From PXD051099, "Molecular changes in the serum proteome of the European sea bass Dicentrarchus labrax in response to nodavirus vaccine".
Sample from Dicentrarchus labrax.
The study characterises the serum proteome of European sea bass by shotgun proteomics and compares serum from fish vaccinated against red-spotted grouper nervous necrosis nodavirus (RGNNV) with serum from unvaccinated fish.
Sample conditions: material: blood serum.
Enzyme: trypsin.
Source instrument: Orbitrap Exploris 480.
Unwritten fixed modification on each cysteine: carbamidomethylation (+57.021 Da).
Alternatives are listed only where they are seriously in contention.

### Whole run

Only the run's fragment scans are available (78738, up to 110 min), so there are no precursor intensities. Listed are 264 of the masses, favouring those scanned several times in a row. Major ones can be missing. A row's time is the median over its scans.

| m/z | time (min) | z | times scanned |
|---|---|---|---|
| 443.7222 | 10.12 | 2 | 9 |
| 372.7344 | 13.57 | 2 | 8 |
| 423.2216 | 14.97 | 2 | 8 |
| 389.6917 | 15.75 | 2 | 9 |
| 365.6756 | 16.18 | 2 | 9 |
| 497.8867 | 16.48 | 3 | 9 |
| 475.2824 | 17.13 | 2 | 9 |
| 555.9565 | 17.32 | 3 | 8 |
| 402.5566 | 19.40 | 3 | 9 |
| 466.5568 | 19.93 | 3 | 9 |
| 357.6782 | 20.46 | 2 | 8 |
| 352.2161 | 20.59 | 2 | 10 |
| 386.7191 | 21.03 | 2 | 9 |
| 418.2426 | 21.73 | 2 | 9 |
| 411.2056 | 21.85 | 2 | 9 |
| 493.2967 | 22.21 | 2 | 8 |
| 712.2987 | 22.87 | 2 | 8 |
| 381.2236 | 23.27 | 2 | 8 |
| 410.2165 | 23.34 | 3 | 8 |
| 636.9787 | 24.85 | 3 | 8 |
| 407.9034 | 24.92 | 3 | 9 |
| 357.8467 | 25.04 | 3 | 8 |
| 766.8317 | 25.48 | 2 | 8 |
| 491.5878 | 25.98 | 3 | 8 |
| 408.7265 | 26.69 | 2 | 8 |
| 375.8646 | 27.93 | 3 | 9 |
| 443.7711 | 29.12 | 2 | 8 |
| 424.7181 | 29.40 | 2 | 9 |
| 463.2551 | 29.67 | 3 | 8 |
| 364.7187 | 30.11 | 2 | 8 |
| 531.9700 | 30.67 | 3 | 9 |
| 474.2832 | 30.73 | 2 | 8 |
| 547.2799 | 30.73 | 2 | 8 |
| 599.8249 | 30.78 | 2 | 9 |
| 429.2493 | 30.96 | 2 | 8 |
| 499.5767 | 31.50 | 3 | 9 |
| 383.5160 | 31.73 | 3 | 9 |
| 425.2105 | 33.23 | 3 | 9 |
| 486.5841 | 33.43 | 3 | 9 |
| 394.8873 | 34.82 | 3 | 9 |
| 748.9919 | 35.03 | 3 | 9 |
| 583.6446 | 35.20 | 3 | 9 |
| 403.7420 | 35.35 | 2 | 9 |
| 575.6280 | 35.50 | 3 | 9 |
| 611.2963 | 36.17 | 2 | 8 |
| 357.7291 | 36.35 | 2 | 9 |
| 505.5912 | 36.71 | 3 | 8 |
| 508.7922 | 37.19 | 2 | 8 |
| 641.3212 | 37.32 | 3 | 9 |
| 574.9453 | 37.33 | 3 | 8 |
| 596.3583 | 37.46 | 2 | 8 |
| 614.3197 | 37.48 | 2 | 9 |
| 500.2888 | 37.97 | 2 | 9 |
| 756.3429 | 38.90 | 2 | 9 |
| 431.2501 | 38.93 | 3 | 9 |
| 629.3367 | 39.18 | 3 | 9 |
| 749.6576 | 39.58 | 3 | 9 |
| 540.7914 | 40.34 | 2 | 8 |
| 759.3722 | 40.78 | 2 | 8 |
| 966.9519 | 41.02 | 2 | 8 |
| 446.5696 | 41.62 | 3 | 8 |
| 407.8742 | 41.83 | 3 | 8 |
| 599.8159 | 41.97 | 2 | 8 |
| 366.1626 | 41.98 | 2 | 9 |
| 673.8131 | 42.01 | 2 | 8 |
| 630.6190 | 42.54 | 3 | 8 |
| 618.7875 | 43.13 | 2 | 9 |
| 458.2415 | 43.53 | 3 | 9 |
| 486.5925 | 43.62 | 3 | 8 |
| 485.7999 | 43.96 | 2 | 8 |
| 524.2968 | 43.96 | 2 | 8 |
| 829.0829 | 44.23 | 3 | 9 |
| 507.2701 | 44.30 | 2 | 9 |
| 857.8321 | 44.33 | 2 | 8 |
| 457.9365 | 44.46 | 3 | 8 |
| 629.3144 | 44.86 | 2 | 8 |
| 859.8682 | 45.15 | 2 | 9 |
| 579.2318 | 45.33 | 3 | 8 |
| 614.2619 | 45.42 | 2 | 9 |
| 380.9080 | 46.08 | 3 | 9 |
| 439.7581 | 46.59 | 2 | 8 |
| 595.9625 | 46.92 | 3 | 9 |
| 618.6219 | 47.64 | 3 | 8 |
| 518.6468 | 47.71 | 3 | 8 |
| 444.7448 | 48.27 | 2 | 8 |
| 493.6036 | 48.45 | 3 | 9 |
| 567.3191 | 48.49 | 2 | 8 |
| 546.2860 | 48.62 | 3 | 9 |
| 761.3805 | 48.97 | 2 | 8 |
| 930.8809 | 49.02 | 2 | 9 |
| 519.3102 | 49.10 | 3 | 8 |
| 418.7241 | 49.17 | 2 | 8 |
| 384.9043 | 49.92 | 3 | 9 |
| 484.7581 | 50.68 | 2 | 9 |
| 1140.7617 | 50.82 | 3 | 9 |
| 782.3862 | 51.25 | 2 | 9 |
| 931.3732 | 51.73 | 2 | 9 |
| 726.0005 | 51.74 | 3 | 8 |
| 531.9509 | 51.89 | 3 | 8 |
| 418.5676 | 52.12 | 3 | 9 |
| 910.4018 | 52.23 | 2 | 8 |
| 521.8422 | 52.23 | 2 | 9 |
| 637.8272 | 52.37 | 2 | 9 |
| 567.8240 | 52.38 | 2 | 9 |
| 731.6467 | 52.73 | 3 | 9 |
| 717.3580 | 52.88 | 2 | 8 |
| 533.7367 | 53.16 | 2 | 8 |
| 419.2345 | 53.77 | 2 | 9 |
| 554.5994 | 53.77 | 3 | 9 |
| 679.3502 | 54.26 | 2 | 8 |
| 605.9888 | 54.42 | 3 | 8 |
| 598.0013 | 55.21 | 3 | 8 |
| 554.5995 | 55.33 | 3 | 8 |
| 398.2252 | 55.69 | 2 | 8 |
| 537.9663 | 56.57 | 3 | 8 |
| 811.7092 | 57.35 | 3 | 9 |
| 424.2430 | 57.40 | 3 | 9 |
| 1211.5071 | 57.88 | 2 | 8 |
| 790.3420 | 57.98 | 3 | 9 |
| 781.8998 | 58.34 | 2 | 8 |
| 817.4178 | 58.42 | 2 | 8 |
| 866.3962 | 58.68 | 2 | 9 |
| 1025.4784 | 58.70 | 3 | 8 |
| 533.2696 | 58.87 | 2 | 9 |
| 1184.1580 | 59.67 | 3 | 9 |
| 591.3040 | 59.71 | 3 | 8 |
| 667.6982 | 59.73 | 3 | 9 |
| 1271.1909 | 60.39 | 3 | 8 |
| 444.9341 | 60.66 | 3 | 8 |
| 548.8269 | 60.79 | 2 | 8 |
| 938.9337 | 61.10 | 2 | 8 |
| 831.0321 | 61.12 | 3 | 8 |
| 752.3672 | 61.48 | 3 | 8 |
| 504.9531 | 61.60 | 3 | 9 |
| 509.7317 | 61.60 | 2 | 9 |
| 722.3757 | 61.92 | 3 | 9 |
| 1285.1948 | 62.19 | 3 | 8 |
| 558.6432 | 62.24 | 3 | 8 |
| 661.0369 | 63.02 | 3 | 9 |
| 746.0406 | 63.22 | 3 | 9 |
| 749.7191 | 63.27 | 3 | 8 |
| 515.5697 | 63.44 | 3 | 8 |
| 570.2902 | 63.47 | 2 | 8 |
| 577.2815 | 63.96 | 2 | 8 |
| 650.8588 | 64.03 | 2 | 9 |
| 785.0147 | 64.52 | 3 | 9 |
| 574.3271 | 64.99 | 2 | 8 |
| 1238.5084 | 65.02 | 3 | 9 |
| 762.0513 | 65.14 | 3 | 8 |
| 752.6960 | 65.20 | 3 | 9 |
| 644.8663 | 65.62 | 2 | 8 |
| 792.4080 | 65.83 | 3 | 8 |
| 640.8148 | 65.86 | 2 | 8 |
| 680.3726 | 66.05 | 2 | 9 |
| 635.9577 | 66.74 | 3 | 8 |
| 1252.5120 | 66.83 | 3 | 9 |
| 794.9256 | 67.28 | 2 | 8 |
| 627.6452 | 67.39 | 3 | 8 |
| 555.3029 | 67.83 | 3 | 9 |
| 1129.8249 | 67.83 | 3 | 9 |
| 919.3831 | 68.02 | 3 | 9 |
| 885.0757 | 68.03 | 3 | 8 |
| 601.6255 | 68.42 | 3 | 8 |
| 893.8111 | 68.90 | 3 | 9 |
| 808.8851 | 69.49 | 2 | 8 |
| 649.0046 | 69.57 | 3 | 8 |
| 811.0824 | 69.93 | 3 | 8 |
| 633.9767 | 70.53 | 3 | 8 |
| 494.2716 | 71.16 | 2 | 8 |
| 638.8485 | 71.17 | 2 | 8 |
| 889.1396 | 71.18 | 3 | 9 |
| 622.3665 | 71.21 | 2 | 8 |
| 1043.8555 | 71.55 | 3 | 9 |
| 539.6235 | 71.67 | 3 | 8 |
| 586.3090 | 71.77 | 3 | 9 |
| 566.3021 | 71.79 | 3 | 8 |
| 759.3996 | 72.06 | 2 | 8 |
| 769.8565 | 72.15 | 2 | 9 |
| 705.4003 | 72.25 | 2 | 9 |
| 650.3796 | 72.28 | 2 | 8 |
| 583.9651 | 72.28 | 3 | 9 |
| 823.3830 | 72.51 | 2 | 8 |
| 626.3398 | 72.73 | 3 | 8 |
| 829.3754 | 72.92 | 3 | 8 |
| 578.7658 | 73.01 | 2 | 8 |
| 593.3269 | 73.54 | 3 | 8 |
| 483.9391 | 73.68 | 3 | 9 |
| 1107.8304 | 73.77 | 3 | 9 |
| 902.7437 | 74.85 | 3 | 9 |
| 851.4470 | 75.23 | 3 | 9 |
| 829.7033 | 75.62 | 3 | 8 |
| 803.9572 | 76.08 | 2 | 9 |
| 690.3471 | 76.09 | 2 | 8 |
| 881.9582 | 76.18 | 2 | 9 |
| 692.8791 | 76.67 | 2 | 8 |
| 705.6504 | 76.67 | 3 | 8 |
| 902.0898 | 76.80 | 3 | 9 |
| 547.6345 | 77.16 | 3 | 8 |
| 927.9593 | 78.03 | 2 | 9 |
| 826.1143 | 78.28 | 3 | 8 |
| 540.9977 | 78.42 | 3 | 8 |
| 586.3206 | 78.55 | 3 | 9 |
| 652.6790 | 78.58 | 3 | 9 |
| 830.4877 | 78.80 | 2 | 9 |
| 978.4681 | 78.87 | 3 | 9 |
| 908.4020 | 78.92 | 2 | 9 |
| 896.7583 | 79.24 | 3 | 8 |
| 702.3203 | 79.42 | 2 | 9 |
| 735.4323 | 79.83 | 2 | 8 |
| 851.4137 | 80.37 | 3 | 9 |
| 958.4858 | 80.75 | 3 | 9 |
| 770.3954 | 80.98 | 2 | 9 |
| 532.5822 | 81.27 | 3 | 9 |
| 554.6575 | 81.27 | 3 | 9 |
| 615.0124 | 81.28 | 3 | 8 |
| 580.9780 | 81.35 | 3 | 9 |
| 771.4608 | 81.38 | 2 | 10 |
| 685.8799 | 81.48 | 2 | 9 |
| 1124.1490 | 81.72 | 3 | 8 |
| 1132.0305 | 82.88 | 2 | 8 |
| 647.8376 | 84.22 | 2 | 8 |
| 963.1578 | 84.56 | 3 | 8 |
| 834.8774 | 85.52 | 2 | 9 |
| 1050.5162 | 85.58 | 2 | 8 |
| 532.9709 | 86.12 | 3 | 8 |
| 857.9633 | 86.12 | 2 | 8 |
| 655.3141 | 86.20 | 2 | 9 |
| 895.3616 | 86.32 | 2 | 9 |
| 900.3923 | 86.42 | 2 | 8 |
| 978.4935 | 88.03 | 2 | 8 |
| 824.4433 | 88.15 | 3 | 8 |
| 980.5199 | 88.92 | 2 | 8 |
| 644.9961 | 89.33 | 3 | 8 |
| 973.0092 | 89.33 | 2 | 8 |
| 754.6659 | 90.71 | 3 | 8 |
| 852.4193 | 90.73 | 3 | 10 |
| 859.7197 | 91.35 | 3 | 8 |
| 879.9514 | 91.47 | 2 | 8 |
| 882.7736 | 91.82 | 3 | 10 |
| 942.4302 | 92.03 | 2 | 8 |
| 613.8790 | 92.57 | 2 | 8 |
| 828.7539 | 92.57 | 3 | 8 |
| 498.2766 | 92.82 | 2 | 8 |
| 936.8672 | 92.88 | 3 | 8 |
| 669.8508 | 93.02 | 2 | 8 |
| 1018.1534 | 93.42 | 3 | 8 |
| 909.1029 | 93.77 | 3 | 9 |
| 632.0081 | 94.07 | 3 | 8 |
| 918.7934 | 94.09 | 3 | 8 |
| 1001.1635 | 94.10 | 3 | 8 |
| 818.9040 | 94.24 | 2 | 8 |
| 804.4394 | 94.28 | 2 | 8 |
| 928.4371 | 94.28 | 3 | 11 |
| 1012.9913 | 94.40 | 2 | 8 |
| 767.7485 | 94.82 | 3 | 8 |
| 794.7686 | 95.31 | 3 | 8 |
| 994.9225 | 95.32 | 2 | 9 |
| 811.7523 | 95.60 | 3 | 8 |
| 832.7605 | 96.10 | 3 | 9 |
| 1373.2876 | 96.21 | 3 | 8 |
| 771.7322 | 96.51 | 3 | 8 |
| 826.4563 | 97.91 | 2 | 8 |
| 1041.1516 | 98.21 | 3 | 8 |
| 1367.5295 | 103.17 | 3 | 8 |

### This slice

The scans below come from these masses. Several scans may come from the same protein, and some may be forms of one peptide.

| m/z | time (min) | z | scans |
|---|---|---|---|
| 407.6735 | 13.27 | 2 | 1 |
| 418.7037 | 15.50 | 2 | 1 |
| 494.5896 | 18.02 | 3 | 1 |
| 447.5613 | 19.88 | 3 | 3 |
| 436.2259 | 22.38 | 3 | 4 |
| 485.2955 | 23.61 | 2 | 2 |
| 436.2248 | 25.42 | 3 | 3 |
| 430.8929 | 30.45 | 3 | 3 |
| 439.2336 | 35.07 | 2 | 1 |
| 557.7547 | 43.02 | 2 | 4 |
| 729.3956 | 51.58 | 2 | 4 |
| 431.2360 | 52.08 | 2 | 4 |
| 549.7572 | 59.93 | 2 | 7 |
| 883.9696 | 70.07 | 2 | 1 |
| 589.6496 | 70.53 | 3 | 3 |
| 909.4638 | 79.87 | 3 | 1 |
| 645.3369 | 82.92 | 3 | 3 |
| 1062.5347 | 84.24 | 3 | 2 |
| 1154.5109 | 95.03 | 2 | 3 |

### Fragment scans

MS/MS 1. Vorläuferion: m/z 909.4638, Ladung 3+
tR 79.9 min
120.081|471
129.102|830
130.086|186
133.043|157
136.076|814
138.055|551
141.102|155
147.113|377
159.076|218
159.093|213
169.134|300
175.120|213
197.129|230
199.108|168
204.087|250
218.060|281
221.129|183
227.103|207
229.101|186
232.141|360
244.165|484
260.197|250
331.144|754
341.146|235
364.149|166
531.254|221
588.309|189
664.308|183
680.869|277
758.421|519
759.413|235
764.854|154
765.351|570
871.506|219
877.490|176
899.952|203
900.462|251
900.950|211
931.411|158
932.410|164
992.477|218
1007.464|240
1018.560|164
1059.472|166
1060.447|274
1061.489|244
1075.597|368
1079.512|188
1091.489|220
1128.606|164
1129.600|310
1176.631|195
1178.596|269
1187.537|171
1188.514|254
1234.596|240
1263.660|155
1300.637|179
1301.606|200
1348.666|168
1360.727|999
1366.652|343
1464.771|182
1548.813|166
Sequences that fit: unassigned

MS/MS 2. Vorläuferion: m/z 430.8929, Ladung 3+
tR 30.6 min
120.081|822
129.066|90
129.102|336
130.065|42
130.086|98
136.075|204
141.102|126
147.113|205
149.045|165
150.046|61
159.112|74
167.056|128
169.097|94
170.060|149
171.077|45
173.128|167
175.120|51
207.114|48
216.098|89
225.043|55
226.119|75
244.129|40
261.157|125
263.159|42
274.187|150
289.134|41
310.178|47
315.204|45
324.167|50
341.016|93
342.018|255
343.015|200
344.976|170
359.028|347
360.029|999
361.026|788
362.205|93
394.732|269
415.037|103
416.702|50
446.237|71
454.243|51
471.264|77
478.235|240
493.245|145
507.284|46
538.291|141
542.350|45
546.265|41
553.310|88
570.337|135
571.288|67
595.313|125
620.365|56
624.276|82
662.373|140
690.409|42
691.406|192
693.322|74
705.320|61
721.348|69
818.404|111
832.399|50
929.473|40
Sequences that fit:
1) TNVRVPMMTNK, probability 0.99
From: Serpin peptidase inhibitor, clade D (heparin cofactor), member 1 (serpind1, A0A8C4F6W7)
What each peak is: 147.113 = y1, 261.157 = y2, 362.205 = y3, 493.245 = y4, 624.276 = y5, 721.348 = y6, 538.291 = y9 2+, 595.313 = y10 2+, 216.098 = b2, 471.264 = b4, 570.337 = b5, 929.473 = b8, 129.102 = y1-H2O, 130.086 = y1-NH3, 244.129 = y2-NH3, 454.243 = b4-NH3, 553.310 = b5-NH3

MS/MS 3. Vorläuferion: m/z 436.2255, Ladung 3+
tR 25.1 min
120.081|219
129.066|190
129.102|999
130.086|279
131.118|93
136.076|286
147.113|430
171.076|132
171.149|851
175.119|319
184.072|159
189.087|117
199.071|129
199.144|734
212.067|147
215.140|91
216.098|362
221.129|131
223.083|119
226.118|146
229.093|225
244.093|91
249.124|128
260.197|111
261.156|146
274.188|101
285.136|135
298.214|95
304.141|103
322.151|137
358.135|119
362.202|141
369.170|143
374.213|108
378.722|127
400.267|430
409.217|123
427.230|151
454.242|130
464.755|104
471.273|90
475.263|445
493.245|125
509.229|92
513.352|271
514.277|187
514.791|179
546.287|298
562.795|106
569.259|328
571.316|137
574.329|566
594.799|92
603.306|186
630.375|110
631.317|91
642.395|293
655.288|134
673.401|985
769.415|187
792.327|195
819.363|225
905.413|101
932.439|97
Compared with scan 2, the neutral mass is about 16.00 Da heavier. Recurring here: scan 2's b2, y1, y2, y3 and y4. Shifted by that mass, divided by the ion's charge: that scan's y9 2+ to 546.287, y10 2+ to 603.306.
Sequences that fit:
1) TNVRVPM[Oxidation]MTNK, probability 0.85
2) TNVRVPMM[Oxidation]TNK, probability 0.10
From: Serpin peptidase inhibitor, clade D (heparin cofactor), member 1 (serpind1, A0A8C4F6W7)
What each peak is for the first candidate: 147.113 = y1, 261.156 = y2, 362.202 = y3, 493.245 = y4, 369.170 = y6 2+, 546.287 = y9 2+, 603.306 = y10 2+, 216.098 = b2, 129.102 = y1-H2O, 130.086 = y1-NH3, 594.799 = y10-NH3 2+, 199.071 = b2-NH3, 454.242 = b4-NH3
Probably co-isolated: VVVVTAGAR/2 at m/z 436.27, with 175.119 = y1, 199.144 = b2, 298.214 = b3, 374.213 = y4, 475.263 = y5, 574.329 = y6, 673.401 = y7

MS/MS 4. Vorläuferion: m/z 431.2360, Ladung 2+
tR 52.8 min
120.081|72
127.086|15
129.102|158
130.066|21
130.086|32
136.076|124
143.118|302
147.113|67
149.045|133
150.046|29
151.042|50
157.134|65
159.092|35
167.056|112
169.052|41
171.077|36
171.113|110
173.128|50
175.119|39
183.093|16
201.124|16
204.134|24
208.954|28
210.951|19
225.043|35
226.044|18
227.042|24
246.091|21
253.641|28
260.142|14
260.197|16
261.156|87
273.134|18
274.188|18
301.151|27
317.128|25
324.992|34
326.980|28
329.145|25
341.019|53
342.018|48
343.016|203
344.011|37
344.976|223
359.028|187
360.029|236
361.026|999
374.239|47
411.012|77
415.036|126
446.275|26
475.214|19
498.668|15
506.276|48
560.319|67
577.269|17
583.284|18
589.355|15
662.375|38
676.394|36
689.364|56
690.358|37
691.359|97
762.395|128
Sequences that fit:
1) VAMNWLK, probability 0.99
From: Serpin peptidase inhibitor, clade D (heparin cofactor), member 1 (serpind1, A0A8C4F6W7)
What each peak is: 147.113 = y1, 260.197 = y2, 446.275 = y3, 560.319 = y4, 691.359 = y5, 762.395 = y6, 171.113 = b2, 129.102 = y1-H2O, 130.086 = y1-NH3, 143.118 = a2, 159.092 = imm(W)

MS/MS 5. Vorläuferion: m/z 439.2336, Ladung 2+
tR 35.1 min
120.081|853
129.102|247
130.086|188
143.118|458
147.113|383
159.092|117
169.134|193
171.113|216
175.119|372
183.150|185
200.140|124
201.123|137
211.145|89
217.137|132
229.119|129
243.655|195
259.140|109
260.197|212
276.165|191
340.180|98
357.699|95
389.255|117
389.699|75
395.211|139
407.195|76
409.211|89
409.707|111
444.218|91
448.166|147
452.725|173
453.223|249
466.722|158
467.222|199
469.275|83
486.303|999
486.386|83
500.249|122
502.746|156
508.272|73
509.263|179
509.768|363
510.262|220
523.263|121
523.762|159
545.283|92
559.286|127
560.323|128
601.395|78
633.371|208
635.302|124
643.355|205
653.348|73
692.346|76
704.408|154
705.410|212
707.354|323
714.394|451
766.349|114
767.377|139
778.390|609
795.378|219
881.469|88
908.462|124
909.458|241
Relative to scan 4, this peptide measures about 16.00 Da heavier. Recurring here: scan 4's b2, y1, y2 and y4. Shifted by that mass: scan 4's y5 to 707.354, y6 to 778.390.
Sequences that fit:
1) VAM[Oxidation]NWLK, probability 0.99
From: Serpin peptidase inhibitor, clade D (heparin cofactor), member 1 (serpind1, A0A8C4F6W7)
What each peak is: 147.113 = y1, 260.197 = y2, 560.323 = y4, 707.354 = y5, 778.390 = y6, 389.699 = y6 2+, 171.113 = b2, 129.102 = y1-H2O, 130.086 = y1-NH3, 643.355 = y5-CH4SO, 714.394 = y6-CH4SO, 357.699 = y6-CH4SO 2+, 143.118 = a2, 448.166 = int(M[Oxidation]NW), 159.092 = imm(W)

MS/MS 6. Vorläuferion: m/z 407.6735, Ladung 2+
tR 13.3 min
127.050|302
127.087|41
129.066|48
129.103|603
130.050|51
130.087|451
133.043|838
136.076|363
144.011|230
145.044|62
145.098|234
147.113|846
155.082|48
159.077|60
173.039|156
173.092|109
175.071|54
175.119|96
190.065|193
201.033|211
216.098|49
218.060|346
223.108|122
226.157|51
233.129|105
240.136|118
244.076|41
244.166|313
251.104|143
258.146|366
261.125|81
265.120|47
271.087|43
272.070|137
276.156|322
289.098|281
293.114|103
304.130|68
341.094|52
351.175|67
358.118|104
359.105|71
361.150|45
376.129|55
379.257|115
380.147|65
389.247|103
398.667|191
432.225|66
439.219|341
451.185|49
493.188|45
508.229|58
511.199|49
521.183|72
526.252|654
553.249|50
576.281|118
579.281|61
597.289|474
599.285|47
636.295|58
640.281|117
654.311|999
Sequences that fit: none found

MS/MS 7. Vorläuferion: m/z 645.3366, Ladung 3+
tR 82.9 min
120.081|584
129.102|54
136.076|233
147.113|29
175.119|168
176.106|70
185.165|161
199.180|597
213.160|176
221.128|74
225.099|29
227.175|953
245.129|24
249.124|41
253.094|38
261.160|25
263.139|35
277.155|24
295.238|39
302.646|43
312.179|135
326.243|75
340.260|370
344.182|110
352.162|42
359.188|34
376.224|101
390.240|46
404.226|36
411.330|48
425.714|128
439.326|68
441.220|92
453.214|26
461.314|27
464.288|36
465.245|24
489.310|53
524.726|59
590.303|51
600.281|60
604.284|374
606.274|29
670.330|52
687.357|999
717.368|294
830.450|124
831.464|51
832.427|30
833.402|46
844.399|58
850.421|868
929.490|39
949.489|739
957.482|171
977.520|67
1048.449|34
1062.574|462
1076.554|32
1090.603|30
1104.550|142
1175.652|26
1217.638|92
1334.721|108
Sequences that fit:
1) FTVDHPFLFLIYEHR, probability 0.99
From: Serpin peptidase inhibitor, clade D (heparin cofactor), member 1 (serpind1, A0A8C4F6W7)
What each peak is: 175.119 = y1, 312.179 = y2, 441.220 = y3, 604.284 = y4, 302.646 = y4 2+, 717.368 = y5, 359.188 = y5 2+, 830.450 = y6, 977.520 = y7, 1090.603 = y8, 1334.721 = y10, 249.124 = b2, 600.281 = b5, 844.399 = b7, 957.482 = b8, 1104.550 = b9, 1217.638 = b10, 221.128 = a2, 929.490 = a8, 1076.554 = a9, 352.162 = int(VDH), 390.240 = int(LIY), 120.081 = imm(F), 136.076 = imm(Y)
Probably co-isolated: LLIVYPWTQR/2 at m/z 644.87, with 227.175 = b2, 340.260 = b3, 404.226 = y3, 439.326 = b4, 590.303 = y4, 687.357 = y5, 850.421 = y6, 949.489 = y7, 1062.574 = y8, 1175.652 = y9

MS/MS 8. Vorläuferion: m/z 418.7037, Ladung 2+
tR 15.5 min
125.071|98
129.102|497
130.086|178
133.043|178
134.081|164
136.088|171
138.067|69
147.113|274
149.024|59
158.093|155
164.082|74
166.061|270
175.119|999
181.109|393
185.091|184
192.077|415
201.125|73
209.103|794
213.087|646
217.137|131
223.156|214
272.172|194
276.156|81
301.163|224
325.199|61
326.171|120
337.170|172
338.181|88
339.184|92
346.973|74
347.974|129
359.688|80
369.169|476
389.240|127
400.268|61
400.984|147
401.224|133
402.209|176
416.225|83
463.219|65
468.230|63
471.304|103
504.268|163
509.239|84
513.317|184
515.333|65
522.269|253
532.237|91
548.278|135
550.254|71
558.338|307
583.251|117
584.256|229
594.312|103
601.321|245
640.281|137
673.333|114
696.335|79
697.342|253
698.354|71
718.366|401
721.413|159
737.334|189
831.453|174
Sequences that fit:
1) VPMM[Oxidation]TNK, probability 0.85
From: Serpin peptidase inhibitor, clade D (heparin cofactor), member 1 (serpind1, A0A8C4F6W7)
What each peak is: 147.113 = y1, 509.239 = y4, 640.281 = y5, 737.334 = y6, 369.169 = y6 2+, 129.102 = y1-H2O, 130.086 = y1-NH3, 673.333 = y6-CH4SO, 337.170 = y6-CH4SO 2+

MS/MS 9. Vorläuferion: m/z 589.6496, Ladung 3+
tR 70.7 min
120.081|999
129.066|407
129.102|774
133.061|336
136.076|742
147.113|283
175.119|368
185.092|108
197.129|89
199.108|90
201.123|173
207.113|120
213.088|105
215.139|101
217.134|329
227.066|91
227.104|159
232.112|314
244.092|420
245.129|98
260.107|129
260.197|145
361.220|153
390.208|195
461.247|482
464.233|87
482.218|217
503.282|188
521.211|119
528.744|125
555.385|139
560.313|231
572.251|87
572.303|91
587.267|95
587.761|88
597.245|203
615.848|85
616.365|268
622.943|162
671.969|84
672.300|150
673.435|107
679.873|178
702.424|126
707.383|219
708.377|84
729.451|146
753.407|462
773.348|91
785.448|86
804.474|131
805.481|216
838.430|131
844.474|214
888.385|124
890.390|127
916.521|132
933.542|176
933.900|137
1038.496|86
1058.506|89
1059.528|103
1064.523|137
Sequences that fit:
1) FKLEQNYDLIENLK, probability 0.90
From: Serpin peptidase inhibitor, clade D (heparin cofactor), member 1 (serpind1, A0A8C4F6W7)
What each peak is: 147.113 = y1, 260.197 = y2, 503.282 = y4, 616.365 = y5, 729.451 = y6, 844.474 = y7, 1038.496 = b8, 129.102 = y1-H2O, 120.081 = imm(F), 136.076 = imm(Y)
Probably co-isolated: KISLLM[Oxidation]PEMFVAGSAR/3 at m/z 589.32, with 175.119 = y1, 390.208 = y4, 461.247 = y5, 555.385 = b5, 560.313 = y6, 702.424 = b6, 707.383 = y7, 1064.523 = y10

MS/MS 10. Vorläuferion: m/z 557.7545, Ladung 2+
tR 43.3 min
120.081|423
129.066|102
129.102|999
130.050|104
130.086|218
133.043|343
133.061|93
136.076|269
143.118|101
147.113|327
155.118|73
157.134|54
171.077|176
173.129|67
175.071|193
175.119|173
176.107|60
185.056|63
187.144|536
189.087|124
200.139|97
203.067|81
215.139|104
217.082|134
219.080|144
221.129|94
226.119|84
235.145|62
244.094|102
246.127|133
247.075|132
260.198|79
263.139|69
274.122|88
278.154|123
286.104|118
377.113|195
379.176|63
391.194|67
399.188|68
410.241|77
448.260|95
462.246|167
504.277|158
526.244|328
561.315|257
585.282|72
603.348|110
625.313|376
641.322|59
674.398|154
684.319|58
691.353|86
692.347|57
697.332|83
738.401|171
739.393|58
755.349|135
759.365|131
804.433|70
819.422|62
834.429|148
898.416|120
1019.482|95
Sequences that fit:
1) TDCLVFM[Oxidation]GR, probability 0.99
From: Serpin peptidase inhibitor, clade D (heparin cofactor), member 1 (serpind1, A0A8C4F6W7)
What each peak is: 175.119 = y1, 379.176 = y3, 526.244 = y4, 625.313 = y5, 738.401 = y6, 217.082 = b2, 377.113 = b3, 462.246 = y4-CH4SO, 561.315 = y5-CH4SO, 674.398 = y6-CH4SO, 834.429 = y7-CH4SO, 189.087 = a2, 120.081 = imm(F), 133.043 = imm(C(cam))

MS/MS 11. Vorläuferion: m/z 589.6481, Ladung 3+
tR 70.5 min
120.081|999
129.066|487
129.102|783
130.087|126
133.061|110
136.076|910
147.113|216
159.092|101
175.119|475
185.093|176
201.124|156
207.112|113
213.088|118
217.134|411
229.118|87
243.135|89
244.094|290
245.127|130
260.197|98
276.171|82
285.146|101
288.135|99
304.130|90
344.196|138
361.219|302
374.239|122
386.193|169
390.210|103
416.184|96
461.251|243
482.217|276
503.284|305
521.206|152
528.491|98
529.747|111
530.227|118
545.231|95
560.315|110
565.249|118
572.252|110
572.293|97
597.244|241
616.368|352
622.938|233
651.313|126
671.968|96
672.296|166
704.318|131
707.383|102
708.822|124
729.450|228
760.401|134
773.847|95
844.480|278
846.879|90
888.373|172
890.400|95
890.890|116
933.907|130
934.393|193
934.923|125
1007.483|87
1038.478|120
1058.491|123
The same precursor as scan 9 and at about the same time. Recurring here: scan 9's b8, y1, y2, y4, y5, y6 and y7.
Sequences that fit:
1) FKLEQNYDLIENLK, probability 0.99
From: Serpin peptidase inhibitor, clade D (heparin cofactor), member 1 (serpind1, A0A8C4F6W7)
What each peak is: 147.113 = y1, 260.197 = y2, 374.239 = y3, 503.284 = y4, 616.368 = y5, 729.450 = y6, 844.480 = y7, 276.171 = b2, 760.401 = b6, 1038.478 = b8, 129.102 = y1-H2O, 130.087 = y1-NH3, 120.081 = imm(F), 136.076 = imm(Y)
Probably co-isolated: KISLLMPEM[Oxidation]FVAGSAR/3 at m/z 589.31, with 175.119 = y1, 390.210 = y4, 461.251 = y5, 560.315 = y6, 707.383 = y7

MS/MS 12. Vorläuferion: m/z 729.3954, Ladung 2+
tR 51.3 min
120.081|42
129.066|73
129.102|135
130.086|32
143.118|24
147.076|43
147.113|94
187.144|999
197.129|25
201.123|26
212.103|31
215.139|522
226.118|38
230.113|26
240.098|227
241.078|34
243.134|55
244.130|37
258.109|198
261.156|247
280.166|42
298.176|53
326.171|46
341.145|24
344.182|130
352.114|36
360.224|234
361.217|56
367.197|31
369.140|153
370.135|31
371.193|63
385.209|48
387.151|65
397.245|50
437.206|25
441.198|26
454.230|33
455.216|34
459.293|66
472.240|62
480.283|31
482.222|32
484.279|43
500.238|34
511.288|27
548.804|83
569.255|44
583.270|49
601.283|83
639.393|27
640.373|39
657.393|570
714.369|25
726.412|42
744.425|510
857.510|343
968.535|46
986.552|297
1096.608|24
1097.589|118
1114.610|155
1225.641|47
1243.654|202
Sequences that fit:
1) TLEQELSPTVVNK, probability 0.99
From: Serpin peptidase inhibitor, clade D (heparin cofactor), member 1 (serpind1, A0A8C4F6W7)
What each peak is: 147.113 = y1, 261.156 = y2, 360.224 = y3, 459.293 = y4, 657.393 = y6, 744.425 = y7, 857.510 = y8, 986.552 = y9, 1114.610 = y10, 1243.654 = y11, 215.139 = b2, 344.182 = b3, 472.240 = b4, 601.283 = b5, 714.369 = b6, 129.102 = y1-H2O, 130.086 = y1-NH3, 244.130 = y2-NH3, 640.373 = y6-NH3, 726.412 = y7-H2O, 968.535 = y9-H2O, 1096.608 = y10-H2O, 1097.589 = y10-NH3, 548.804 = y10-H2O 2+, 1225.641 = y11-H2O, 197.129 = b2-H2O, 326.171 = b3-H2O, 454.230 = b4-H2O, 455.216 = b4-NH3, 583.270 = b5-H2O, 187.144 = a2, 201.123 = int(LS), 230.113 = int(EQ-CO), 240.098 = int(EQ-H2O), 243.134 = int(LE), 258.109 = int(EQ), 280.166 = int(LSP-H2O), 298.176 = int(LSP), 369.140 = int(EQE-H2O), 371.193 = int(LEQ), 385.209 = int(SPTV), 387.151 = int(EQE), 397.245 = int(PTVV), 500.238 = int(LEQE), 511.288 = int(PTVVN)

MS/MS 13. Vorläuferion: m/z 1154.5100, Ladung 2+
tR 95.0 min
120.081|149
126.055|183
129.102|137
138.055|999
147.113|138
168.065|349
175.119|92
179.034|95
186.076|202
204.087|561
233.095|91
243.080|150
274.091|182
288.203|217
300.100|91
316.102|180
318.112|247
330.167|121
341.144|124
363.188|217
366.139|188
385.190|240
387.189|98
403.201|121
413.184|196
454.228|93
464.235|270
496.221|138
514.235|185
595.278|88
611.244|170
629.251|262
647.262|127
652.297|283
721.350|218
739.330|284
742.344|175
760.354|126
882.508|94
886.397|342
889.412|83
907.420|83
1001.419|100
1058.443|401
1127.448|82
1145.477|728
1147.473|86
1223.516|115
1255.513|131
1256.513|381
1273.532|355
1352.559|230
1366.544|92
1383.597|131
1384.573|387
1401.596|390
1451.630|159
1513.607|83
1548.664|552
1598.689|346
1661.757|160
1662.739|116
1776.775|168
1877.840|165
Sequences that fit:
1) EMGLTDLFQQSGDFSGMTSEK, probability 0.99
From: Serpin peptidase inhibitor, clade D (heparin cofactor), member 1 (serpind1, A0A8C4F6W7)
What each peak is: 147.113 = y1, 363.188 = y3, 464.235 = y4, 595.278 = y5, 652.297 = y6, 739.330 = y7, 886.397 = y8, 1001.419 = y9, 1058.443 = y10, 1145.477 = y11, 1273.532 = y12, 1401.596 = y13, 1548.664 = y14, 1661.757 = y15, 1776.775 = y16, 318.112 = b3, 760.354 = b7, 907.420 = b8, 129.102 = y1-H2O, 1256.513 = y12-NH3, 1384.573 = y13-NH3, 243.080 = b2-H2O, 300.100 = b3-H2O, 413.184 = b4-H2O, 514.235 = b5-H2O, 742.344 = b7-H2O, 889.412 = b8-H2O, 233.095 = a2, 330.167 = int(LTD), 387.189 = int(GLTD), 403.201 = int(MGLT), 120.081 = imm(F)

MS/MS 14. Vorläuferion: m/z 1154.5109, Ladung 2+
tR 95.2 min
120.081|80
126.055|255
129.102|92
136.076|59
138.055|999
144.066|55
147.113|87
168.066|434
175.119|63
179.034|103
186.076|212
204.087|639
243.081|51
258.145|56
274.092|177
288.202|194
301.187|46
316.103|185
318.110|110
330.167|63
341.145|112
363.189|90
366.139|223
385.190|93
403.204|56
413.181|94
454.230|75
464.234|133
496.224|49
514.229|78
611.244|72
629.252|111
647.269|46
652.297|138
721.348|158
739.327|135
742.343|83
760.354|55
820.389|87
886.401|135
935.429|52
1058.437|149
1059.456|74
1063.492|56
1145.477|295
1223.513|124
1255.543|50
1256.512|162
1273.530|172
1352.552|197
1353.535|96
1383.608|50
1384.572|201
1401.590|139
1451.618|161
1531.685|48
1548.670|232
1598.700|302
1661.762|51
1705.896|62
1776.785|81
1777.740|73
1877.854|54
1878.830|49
Same precursor as scan 13 and at about the same time. The peaks in common include scan 13's y8, y10, y11, y12, y13, y14, y15 and y16.
Sequences that fit:
1) EMGLTDLFQQSGDFSGMTSEK, probability 0.99
From: Serpin peptidase inhibitor, clade D (heparin cofactor), member 1 (serpind1, A0A8C4F6W7)
What each peak is: 147.113 = y1, 363.189 = y3, 464.234 = y4, 652.297 = y6, 739.327 = y7, 886.401 = y8, 1058.437 = y10, 1145.477 = y11, 1273.530 = y12, 1401.590 = y13, 1548.670 = y14, 1661.762 = y15, 1776.785 = y16, 1877.854 = y17, 318.110 = b3, 647.269 = b6, 760.354 = b7, 129.102 = y1-H2O, 258.145 = y2-H2O, 1255.543 = y12-H2O, 1256.512 = y12-NH3, 1383.608 = y13-H2O, 1384.572 = y13-NH3, 243.081 = b2-H2O, 413.181 = b4-H2O, 514.229 = b5-H2O, 629.252 = b6-H2O, 742.343 = b7-H2O, 330.167 = int(LTD), 403.204 = int(MGLT), 120.081 = imm(F)

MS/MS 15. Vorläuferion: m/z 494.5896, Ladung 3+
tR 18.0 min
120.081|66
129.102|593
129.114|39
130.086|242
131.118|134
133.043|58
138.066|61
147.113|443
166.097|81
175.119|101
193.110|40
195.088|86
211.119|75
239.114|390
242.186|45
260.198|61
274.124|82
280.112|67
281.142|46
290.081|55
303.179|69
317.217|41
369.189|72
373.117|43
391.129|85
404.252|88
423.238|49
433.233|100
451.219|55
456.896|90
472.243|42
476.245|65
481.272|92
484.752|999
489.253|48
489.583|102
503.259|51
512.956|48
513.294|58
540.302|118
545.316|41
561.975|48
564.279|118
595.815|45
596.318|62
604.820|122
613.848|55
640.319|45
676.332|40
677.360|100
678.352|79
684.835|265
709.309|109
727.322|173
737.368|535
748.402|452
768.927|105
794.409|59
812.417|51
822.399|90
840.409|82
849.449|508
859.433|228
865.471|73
Sequences that fit:
1) ICETLKPHAEQR, probability 0.99
From: Cystatin-B (CYTB, E6ZIU0)
What each peak is: 175.119 = y1, 303.179 = y2, 503.259 = y4, 640.319 = y5, 737.368 = y6, 369.189 = y6 2+, 865.471 = y7, 433.233 = y7 2+, 540.302 = y9 2+, 604.820 = y10 2+, 684.835 = y11 2+, 456.896 = y11 3+, 274.124 = b2, 481.272 = y8-NH3 2+, 595.815 = y10-H2O 2+, 596.318 = y10-NH3 2+, 676.332 = y11-NH3 2+, 373.117 = int(CET-H2O), 391.129 = int(CET), 129.114 = imm(R), 133.043 = imm(C(cam))
Probably co-isolated: HTAICSGIK/2 at m/z 493.76, with 147.113 = y1, 239.114 = b2, 260.198 = y2, 317.217 = y3, 404.252 = y4, 423.238 = b4, 564.279 = y5, 727.322 = b7, 748.402 = y7, 840.409 = b8, 849.449 = y8

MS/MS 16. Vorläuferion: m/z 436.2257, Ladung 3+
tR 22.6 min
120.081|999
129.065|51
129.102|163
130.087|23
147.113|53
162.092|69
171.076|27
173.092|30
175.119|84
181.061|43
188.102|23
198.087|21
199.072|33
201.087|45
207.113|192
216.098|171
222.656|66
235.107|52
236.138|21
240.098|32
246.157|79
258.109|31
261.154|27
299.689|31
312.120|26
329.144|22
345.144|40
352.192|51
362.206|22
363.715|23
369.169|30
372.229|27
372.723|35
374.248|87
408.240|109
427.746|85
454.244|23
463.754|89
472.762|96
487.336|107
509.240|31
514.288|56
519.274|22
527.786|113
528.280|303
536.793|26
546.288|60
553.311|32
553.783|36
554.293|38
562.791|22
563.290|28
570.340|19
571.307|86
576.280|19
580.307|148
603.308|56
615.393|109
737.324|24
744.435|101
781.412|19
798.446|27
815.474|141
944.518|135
Same precursor as scan 3, but 2 min earlier. A modification may sit on another residue here, which would move the fragments between the two sites. Recurring here: that scan's b2, y1, y2, y3, y6 2+, y9 2+ and y10 2+.
Sequences that fit:
1) TNVRVPMM[Oxidation]TNK, probability 0.85
2) TNVRVPM[Oxidation]MTNK, probability 0.05
From: Serpin peptidase inhibitor, clade D (heparin cofactor), member 1 (serpind1, A0A8C4F6W7)
What each peak is for the first candidate: 147.113 = y1, 261.154 = y2, 362.206 = y3, 509.240 = y4, 737.324 = y6, 369.169 = y6 2+, 546.288 = y9 2+, 603.308 = y10 2+, 216.098 = b2, 236.138 = b4 2+, 570.340 = b5, 129.102 = y1-H2O, 130.087 = y1-NH3, 173.092 = y3-NH3 2+, 576.280 = y5-CH4SO, 514.288 = y9-CH4SO 2+, 571.307 = y10-CH4SO 2+, 198.087 = b2-H2O, 199.072 = b2-NH3, 454.244 = b4-NH3, 553.311 = b5-NH3, 781.412 = b7-NH3, 188.102 = a2
Probably co-isolated: FSQEAEQLKAR/3 at m/z 436.23, with 175.119 = y1, 235.107 = b2, 246.157 = y2, 374.248 = y3, 487.336 = y4, 615.393 = y5, 744.435 = y6, 815.474 = y7, 944.518 = y8

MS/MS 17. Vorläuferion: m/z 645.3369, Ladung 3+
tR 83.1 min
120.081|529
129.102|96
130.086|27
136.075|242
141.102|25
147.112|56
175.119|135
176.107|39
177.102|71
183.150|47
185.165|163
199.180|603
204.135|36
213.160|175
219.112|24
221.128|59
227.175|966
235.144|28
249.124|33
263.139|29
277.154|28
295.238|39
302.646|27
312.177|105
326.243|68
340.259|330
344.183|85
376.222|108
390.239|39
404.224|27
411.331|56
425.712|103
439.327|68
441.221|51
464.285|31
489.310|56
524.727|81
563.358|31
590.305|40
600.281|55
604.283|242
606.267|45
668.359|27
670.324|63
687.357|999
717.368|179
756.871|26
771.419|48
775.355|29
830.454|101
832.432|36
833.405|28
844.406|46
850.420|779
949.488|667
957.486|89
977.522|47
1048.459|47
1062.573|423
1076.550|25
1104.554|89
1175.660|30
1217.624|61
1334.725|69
The same precursor as scan 7 and at about the same time. The peaks in common include scan 7's y2, y3, y4, y4 2+, y5, y6, y7 and y10.
Sequences that fit:
1) FTVDHPFLFLIYEHR, probability 0.99
From: Serpin peptidase inhibitor, clade D (heparin cofactor), member 1 (serpind1, A0A8C4F6W7)
What each peak is: 175.119 = y1, 312.177 = y2, 441.221 = y3, 604.283 = y4, 302.646 = y4 2+, 717.368 = y5, 830.454 = y6, 977.522 = y7, 1334.725 = y10, 249.124 = b2, 600.281 = b5, 844.406 = b7, 957.486 = b8, 1104.554 = b9, 221.128 = a2, 390.239 = int(LIY), 120.081 = imm(F), 136.075 = imm(Y)
Probably co-isolated: LLIVYPWTQR/2 at m/z 644.87, with 227.175 = b2, 340.259 = b3, 404.224 = y3, 439.327 = b4, 590.305 = y4, 687.357 = y5, 850.420 = y6, 949.488 = y7, 1062.573 = y8, 1175.660 = y9

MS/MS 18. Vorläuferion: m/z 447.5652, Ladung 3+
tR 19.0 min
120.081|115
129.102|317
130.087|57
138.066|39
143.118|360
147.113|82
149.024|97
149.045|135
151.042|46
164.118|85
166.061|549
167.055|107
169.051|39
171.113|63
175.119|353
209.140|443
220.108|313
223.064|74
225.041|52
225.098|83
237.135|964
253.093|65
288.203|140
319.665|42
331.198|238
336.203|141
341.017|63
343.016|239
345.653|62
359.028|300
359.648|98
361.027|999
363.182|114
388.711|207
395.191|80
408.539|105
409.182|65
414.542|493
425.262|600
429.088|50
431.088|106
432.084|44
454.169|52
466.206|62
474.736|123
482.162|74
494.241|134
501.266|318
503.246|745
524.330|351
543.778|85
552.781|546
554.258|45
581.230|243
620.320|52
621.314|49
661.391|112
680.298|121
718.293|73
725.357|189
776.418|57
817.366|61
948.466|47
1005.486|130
Sequences that fit:
1) VHVGGDDHVHLR, probability 0.99
From: Cystatin-B (CYTB, E6ZIU0)
What each peak is: 175.119 = y1, 288.203 = y2, 425.262 = y3, 524.330 = y4, 661.391 = y5, 331.198 = y5 2+, 776.418 = y6, 388.711 = y6 2+, 948.466 = y8, 474.736 = y8 2+, 1005.486 = y9, 503.246 = y9 2+, 552.781 = y10 2+, 621.314 = y11 2+, 414.542 = y11 3+, 237.135 = b2, 336.203 = b3, 680.298 = b7, 817.366 = b8, 409.182 = b8 2+, 494.241 = y9-H2O 2+, 543.778 = y10-H2O 2+, 209.140 = a2, 225.098 = int(DH-CO), 253.093 = int(DH)

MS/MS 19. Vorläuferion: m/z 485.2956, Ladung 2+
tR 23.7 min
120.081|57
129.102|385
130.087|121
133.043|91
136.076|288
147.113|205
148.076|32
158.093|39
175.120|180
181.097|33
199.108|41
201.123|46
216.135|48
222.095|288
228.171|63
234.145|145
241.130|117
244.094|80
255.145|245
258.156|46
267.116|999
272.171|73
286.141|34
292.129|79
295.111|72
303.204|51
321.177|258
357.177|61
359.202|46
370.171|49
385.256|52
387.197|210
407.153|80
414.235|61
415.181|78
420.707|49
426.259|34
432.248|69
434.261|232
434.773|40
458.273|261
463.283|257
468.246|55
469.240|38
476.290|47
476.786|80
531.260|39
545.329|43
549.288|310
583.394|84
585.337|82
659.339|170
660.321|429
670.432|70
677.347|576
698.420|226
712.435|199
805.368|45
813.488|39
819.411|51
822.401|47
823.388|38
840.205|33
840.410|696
Sequences that fit:
1) TREVVLPR, probability 0.99
From: Serpin peptidase inhibitor, clade D (heparin cofactor), member 1 (serpind1, A0A8C4F6W7)
What each peak is: 175.120 = y1, 272.171 = y2, 385.256 = y3, 583.394 = y5, 712.435 = y6, 434.773 = y7 2+, 258.156 = b2, 387.197 = b3, 585.337 = b5, 698.420 = b6, 158.093 = y1-NH3, 255.145 = y2-NH3, 426.259 = y7-NH3 2+, 241.130 = b2-NH3, 370.171 = b3-NH3, 469.240 = b4-NH3, 359.202 = a3, 476.290 = p-H2O 2+, 476.786 = p-NH3 2+
Probably co-isolated: MYQDLSSK/2 at m/z 486.23, with 147.113 = y1, 234.145 = y2, 295.111 = b2, 321.177 = y3, 434.261 = y4, 549.288 = y5, 677.347 = y6, 840.410 = y7

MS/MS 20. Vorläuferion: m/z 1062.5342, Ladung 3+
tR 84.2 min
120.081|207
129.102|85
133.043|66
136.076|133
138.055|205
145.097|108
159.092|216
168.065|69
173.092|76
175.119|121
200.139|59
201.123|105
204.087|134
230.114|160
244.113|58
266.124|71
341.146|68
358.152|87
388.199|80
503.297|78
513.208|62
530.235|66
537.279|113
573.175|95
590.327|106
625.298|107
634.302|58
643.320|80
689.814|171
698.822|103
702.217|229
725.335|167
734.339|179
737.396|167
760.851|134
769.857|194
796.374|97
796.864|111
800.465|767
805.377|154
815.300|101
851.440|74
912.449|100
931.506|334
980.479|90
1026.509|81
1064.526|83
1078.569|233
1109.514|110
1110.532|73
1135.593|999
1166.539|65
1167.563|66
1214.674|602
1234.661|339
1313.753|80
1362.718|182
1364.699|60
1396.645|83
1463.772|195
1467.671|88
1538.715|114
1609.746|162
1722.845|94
Sequences that fit:
1) HQGTITVNEEGTEAAALTQVGFMPLSSQIR, probability 0.99
From: Serpin peptidase inhibitor, clade D (heparin cofactor), member 1 (serpind1, A0A8C4F6W7)
What each peak is: 175.119 = y1, 503.297 = y4, 590.327 = y5, 800.465 = y7, 931.506 = y8, 1078.569 = y9, 1135.593 = y10, 1234.661 = y11, 1362.718 = y12, 1463.772 = y13, 266.124 = b2, 537.279 = b5, 737.396 = b7, 851.440 = b8, 980.479 = b9, 1109.514 = b10, 1166.539 = b11, 634.302 = b12 2+, 1396.645 = b13, 698.822 = b13 2+, 1467.671 = b14, 734.339 = b14 2+, 1538.715 = b15, 769.857 = b15 2+, 1609.746 = b16, 805.377 = b16 2+, 1722.845 = b17, 912.449 = b18 2+, 204.087 = b4-NH3 2+, 625.298 = b12-H2O 2+, 689.814 = b13-H2O 2+, 725.335 = b14-H2O 2+, 760.851 = b15-H2O 2+, 796.374 = b16-H2O 2+, 796.864 = b16-NH3 2+, 201.123 = int(TV), 230.114 = int(TQ), 120.081 = imm(F)

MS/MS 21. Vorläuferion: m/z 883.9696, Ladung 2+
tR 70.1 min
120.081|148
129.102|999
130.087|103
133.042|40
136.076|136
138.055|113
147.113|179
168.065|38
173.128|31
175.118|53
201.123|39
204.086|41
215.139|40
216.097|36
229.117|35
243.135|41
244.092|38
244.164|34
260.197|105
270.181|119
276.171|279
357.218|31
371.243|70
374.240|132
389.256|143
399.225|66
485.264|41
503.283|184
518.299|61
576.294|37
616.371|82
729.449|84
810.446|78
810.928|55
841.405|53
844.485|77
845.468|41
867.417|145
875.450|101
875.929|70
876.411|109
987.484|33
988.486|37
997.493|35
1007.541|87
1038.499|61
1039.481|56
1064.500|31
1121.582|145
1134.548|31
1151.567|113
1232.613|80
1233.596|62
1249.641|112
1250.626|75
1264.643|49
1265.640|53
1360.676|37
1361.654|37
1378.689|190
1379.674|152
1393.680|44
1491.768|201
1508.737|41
Same neutral mass as scan 11, in a different charge state and at about the same time. Shared peaks include that scan's b8, y1, y2, y3, y4, y5, y6 and y7.
Sequences that fit:
1) FKLEQNYDLIENLK, probability 0.99
From: Serpin peptidase inhibitor, clade D (heparin cofactor), member 1 (serpind1, A0A8C4F6W7)
What each peak is: 147.113 = y1, 260.197 = y2, 374.240 = y3, 503.283 = y4, 616.371 = y5, 729.449 = y6, 844.485 = y7, 1007.541 = y8, 1121.582 = y9, 1249.641 = y10, 1378.689 = y11, 1491.768 = y12, 810.446 = y13 2+, 276.171 = b2, 389.256 = b3, 518.299 = b4, 1038.499 = b8, 1151.567 = b9, 576.294 = b9 2+, 1264.643 = b10, 1393.680 = b11, 810.928 = b13 2+, 129.102 = y1-H2O, 130.087 = y1-NH3, 357.218 = y3-NH3, 485.264 = y4-H2O, 1232.613 = y10-NH3, 1360.676 = y11-H2O, 1361.654 = y11-NH3, 371.243 = b3-H2O, 1134.548 = b9-NH3, 875.450 = p-NH3 2+, 201.123 = int(DL-CO), 215.139 = int(LE-CO), 216.097 = int(EN-CO), 229.117 = int(DL), 243.135 = int(LE), 244.092 = int(EN), 120.081 = imm(F), 136.076 = imm(Y), 1265.640 = b10 13C

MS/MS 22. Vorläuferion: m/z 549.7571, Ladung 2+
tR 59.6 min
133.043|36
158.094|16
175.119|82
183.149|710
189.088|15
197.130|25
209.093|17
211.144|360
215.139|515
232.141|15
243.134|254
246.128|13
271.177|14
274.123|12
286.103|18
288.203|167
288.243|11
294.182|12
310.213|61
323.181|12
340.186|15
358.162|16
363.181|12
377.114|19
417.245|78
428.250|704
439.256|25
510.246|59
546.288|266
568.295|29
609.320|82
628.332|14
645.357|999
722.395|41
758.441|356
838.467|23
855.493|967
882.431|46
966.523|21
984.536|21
Compared with scan 10, the neutral mass is about 15.99 Da lighter. Shared peaks include scan 10's b3 and y1. Moved by the same mass: that scan's y3 to 363.181, y4 to 510.246, y5 to 609.320, y6 to 722.395.
Sequences that fit:
1) TDCLVFMGR, probability 0.90
From: Serpin peptidase inhibitor, clade D (heparin cofactor), member 1 (serpind1, A0A8C4F6W7)
What each peak is: 175.119 = y1, 232.141 = y2, 363.181 = y3, 510.246 = y4, 609.320 = y5, 722.395 = y6, 882.431 = y7, 377.114 = b3, 158.094 = y1-NH3, 189.088 = a2, 133.043 = imm(C(cam))
Probably co-isolated: LEPIVEELR/2 at m/z 549.31, with 243.134 = b2, 288.203 = y2, 340.186 = b3, 417.245 = y3, 546.288 = y4, 645.357 = y5, 758.441 = y6, 855.493 = y7, 984.536 = y8

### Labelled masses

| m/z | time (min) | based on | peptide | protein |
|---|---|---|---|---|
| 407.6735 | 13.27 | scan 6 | not assigned | - |
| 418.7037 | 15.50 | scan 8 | VPMM[Oxidation]TNK | serpind1 |
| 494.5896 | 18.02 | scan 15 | ICETLKPHAEQR | CYTB |
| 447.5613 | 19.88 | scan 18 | VHVGGDDHVHLR | CYTB |
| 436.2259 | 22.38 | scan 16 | TNVRVPMM[Oxidation]TNK (site uncertain) | serpind1 |
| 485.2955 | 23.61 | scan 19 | TREVVLPR | serpind1 |
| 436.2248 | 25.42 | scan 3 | TNVRVPM[Oxidation]MTNK (site uncertain) | serpind1 |
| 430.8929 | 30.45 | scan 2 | TNVRVPMMTNK | serpind1 |
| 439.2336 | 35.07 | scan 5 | VAM[Oxidation]NWLK | serpind1 |
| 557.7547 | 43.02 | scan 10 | TDCLVFM[Oxidation]GR | serpind1 |
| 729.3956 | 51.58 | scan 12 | TLEQELSPTVVNK | serpind1 |
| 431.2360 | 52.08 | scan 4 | VAMNWLK | serpind1 |
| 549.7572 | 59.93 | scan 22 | TDCLVFMGR | serpind1 |
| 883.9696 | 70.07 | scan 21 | FKLEQNYDLIENLK | serpind1 |
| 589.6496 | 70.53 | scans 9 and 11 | FKLEQNYDLIENLK | serpind1 |
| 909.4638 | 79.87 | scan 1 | not assigned | - |
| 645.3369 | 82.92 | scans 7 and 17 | FTVDHPFLFLIYEHR | serpind1 |
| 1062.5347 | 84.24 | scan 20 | HQGTITVNEEGTEAAALTQVGFMPLSSQIR | serpind1 |
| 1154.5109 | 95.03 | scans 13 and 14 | EMGLTDLFQQSGDFSGMTSEK | serpind1 |

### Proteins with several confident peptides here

- Scans 2, 3, 4, 5, 7, 8, 9, 10, 11, 12, 13, 14, 16, 17, 19, 20, 21 and 22: 10 peptides of Serpin peptidase inhibitor, clade D (heparin cofactor), member 1 (serpind1, A0A8C4F6W7). These scans cover residues 324-334, 373-385 and 394-497 of its 504 residues.
- Scans 15 and 18: 2 peptides of Cystatin-B (CYTB, E6ZIU0). These scans cover residues 21-32 and 59-70 of its 100 residues.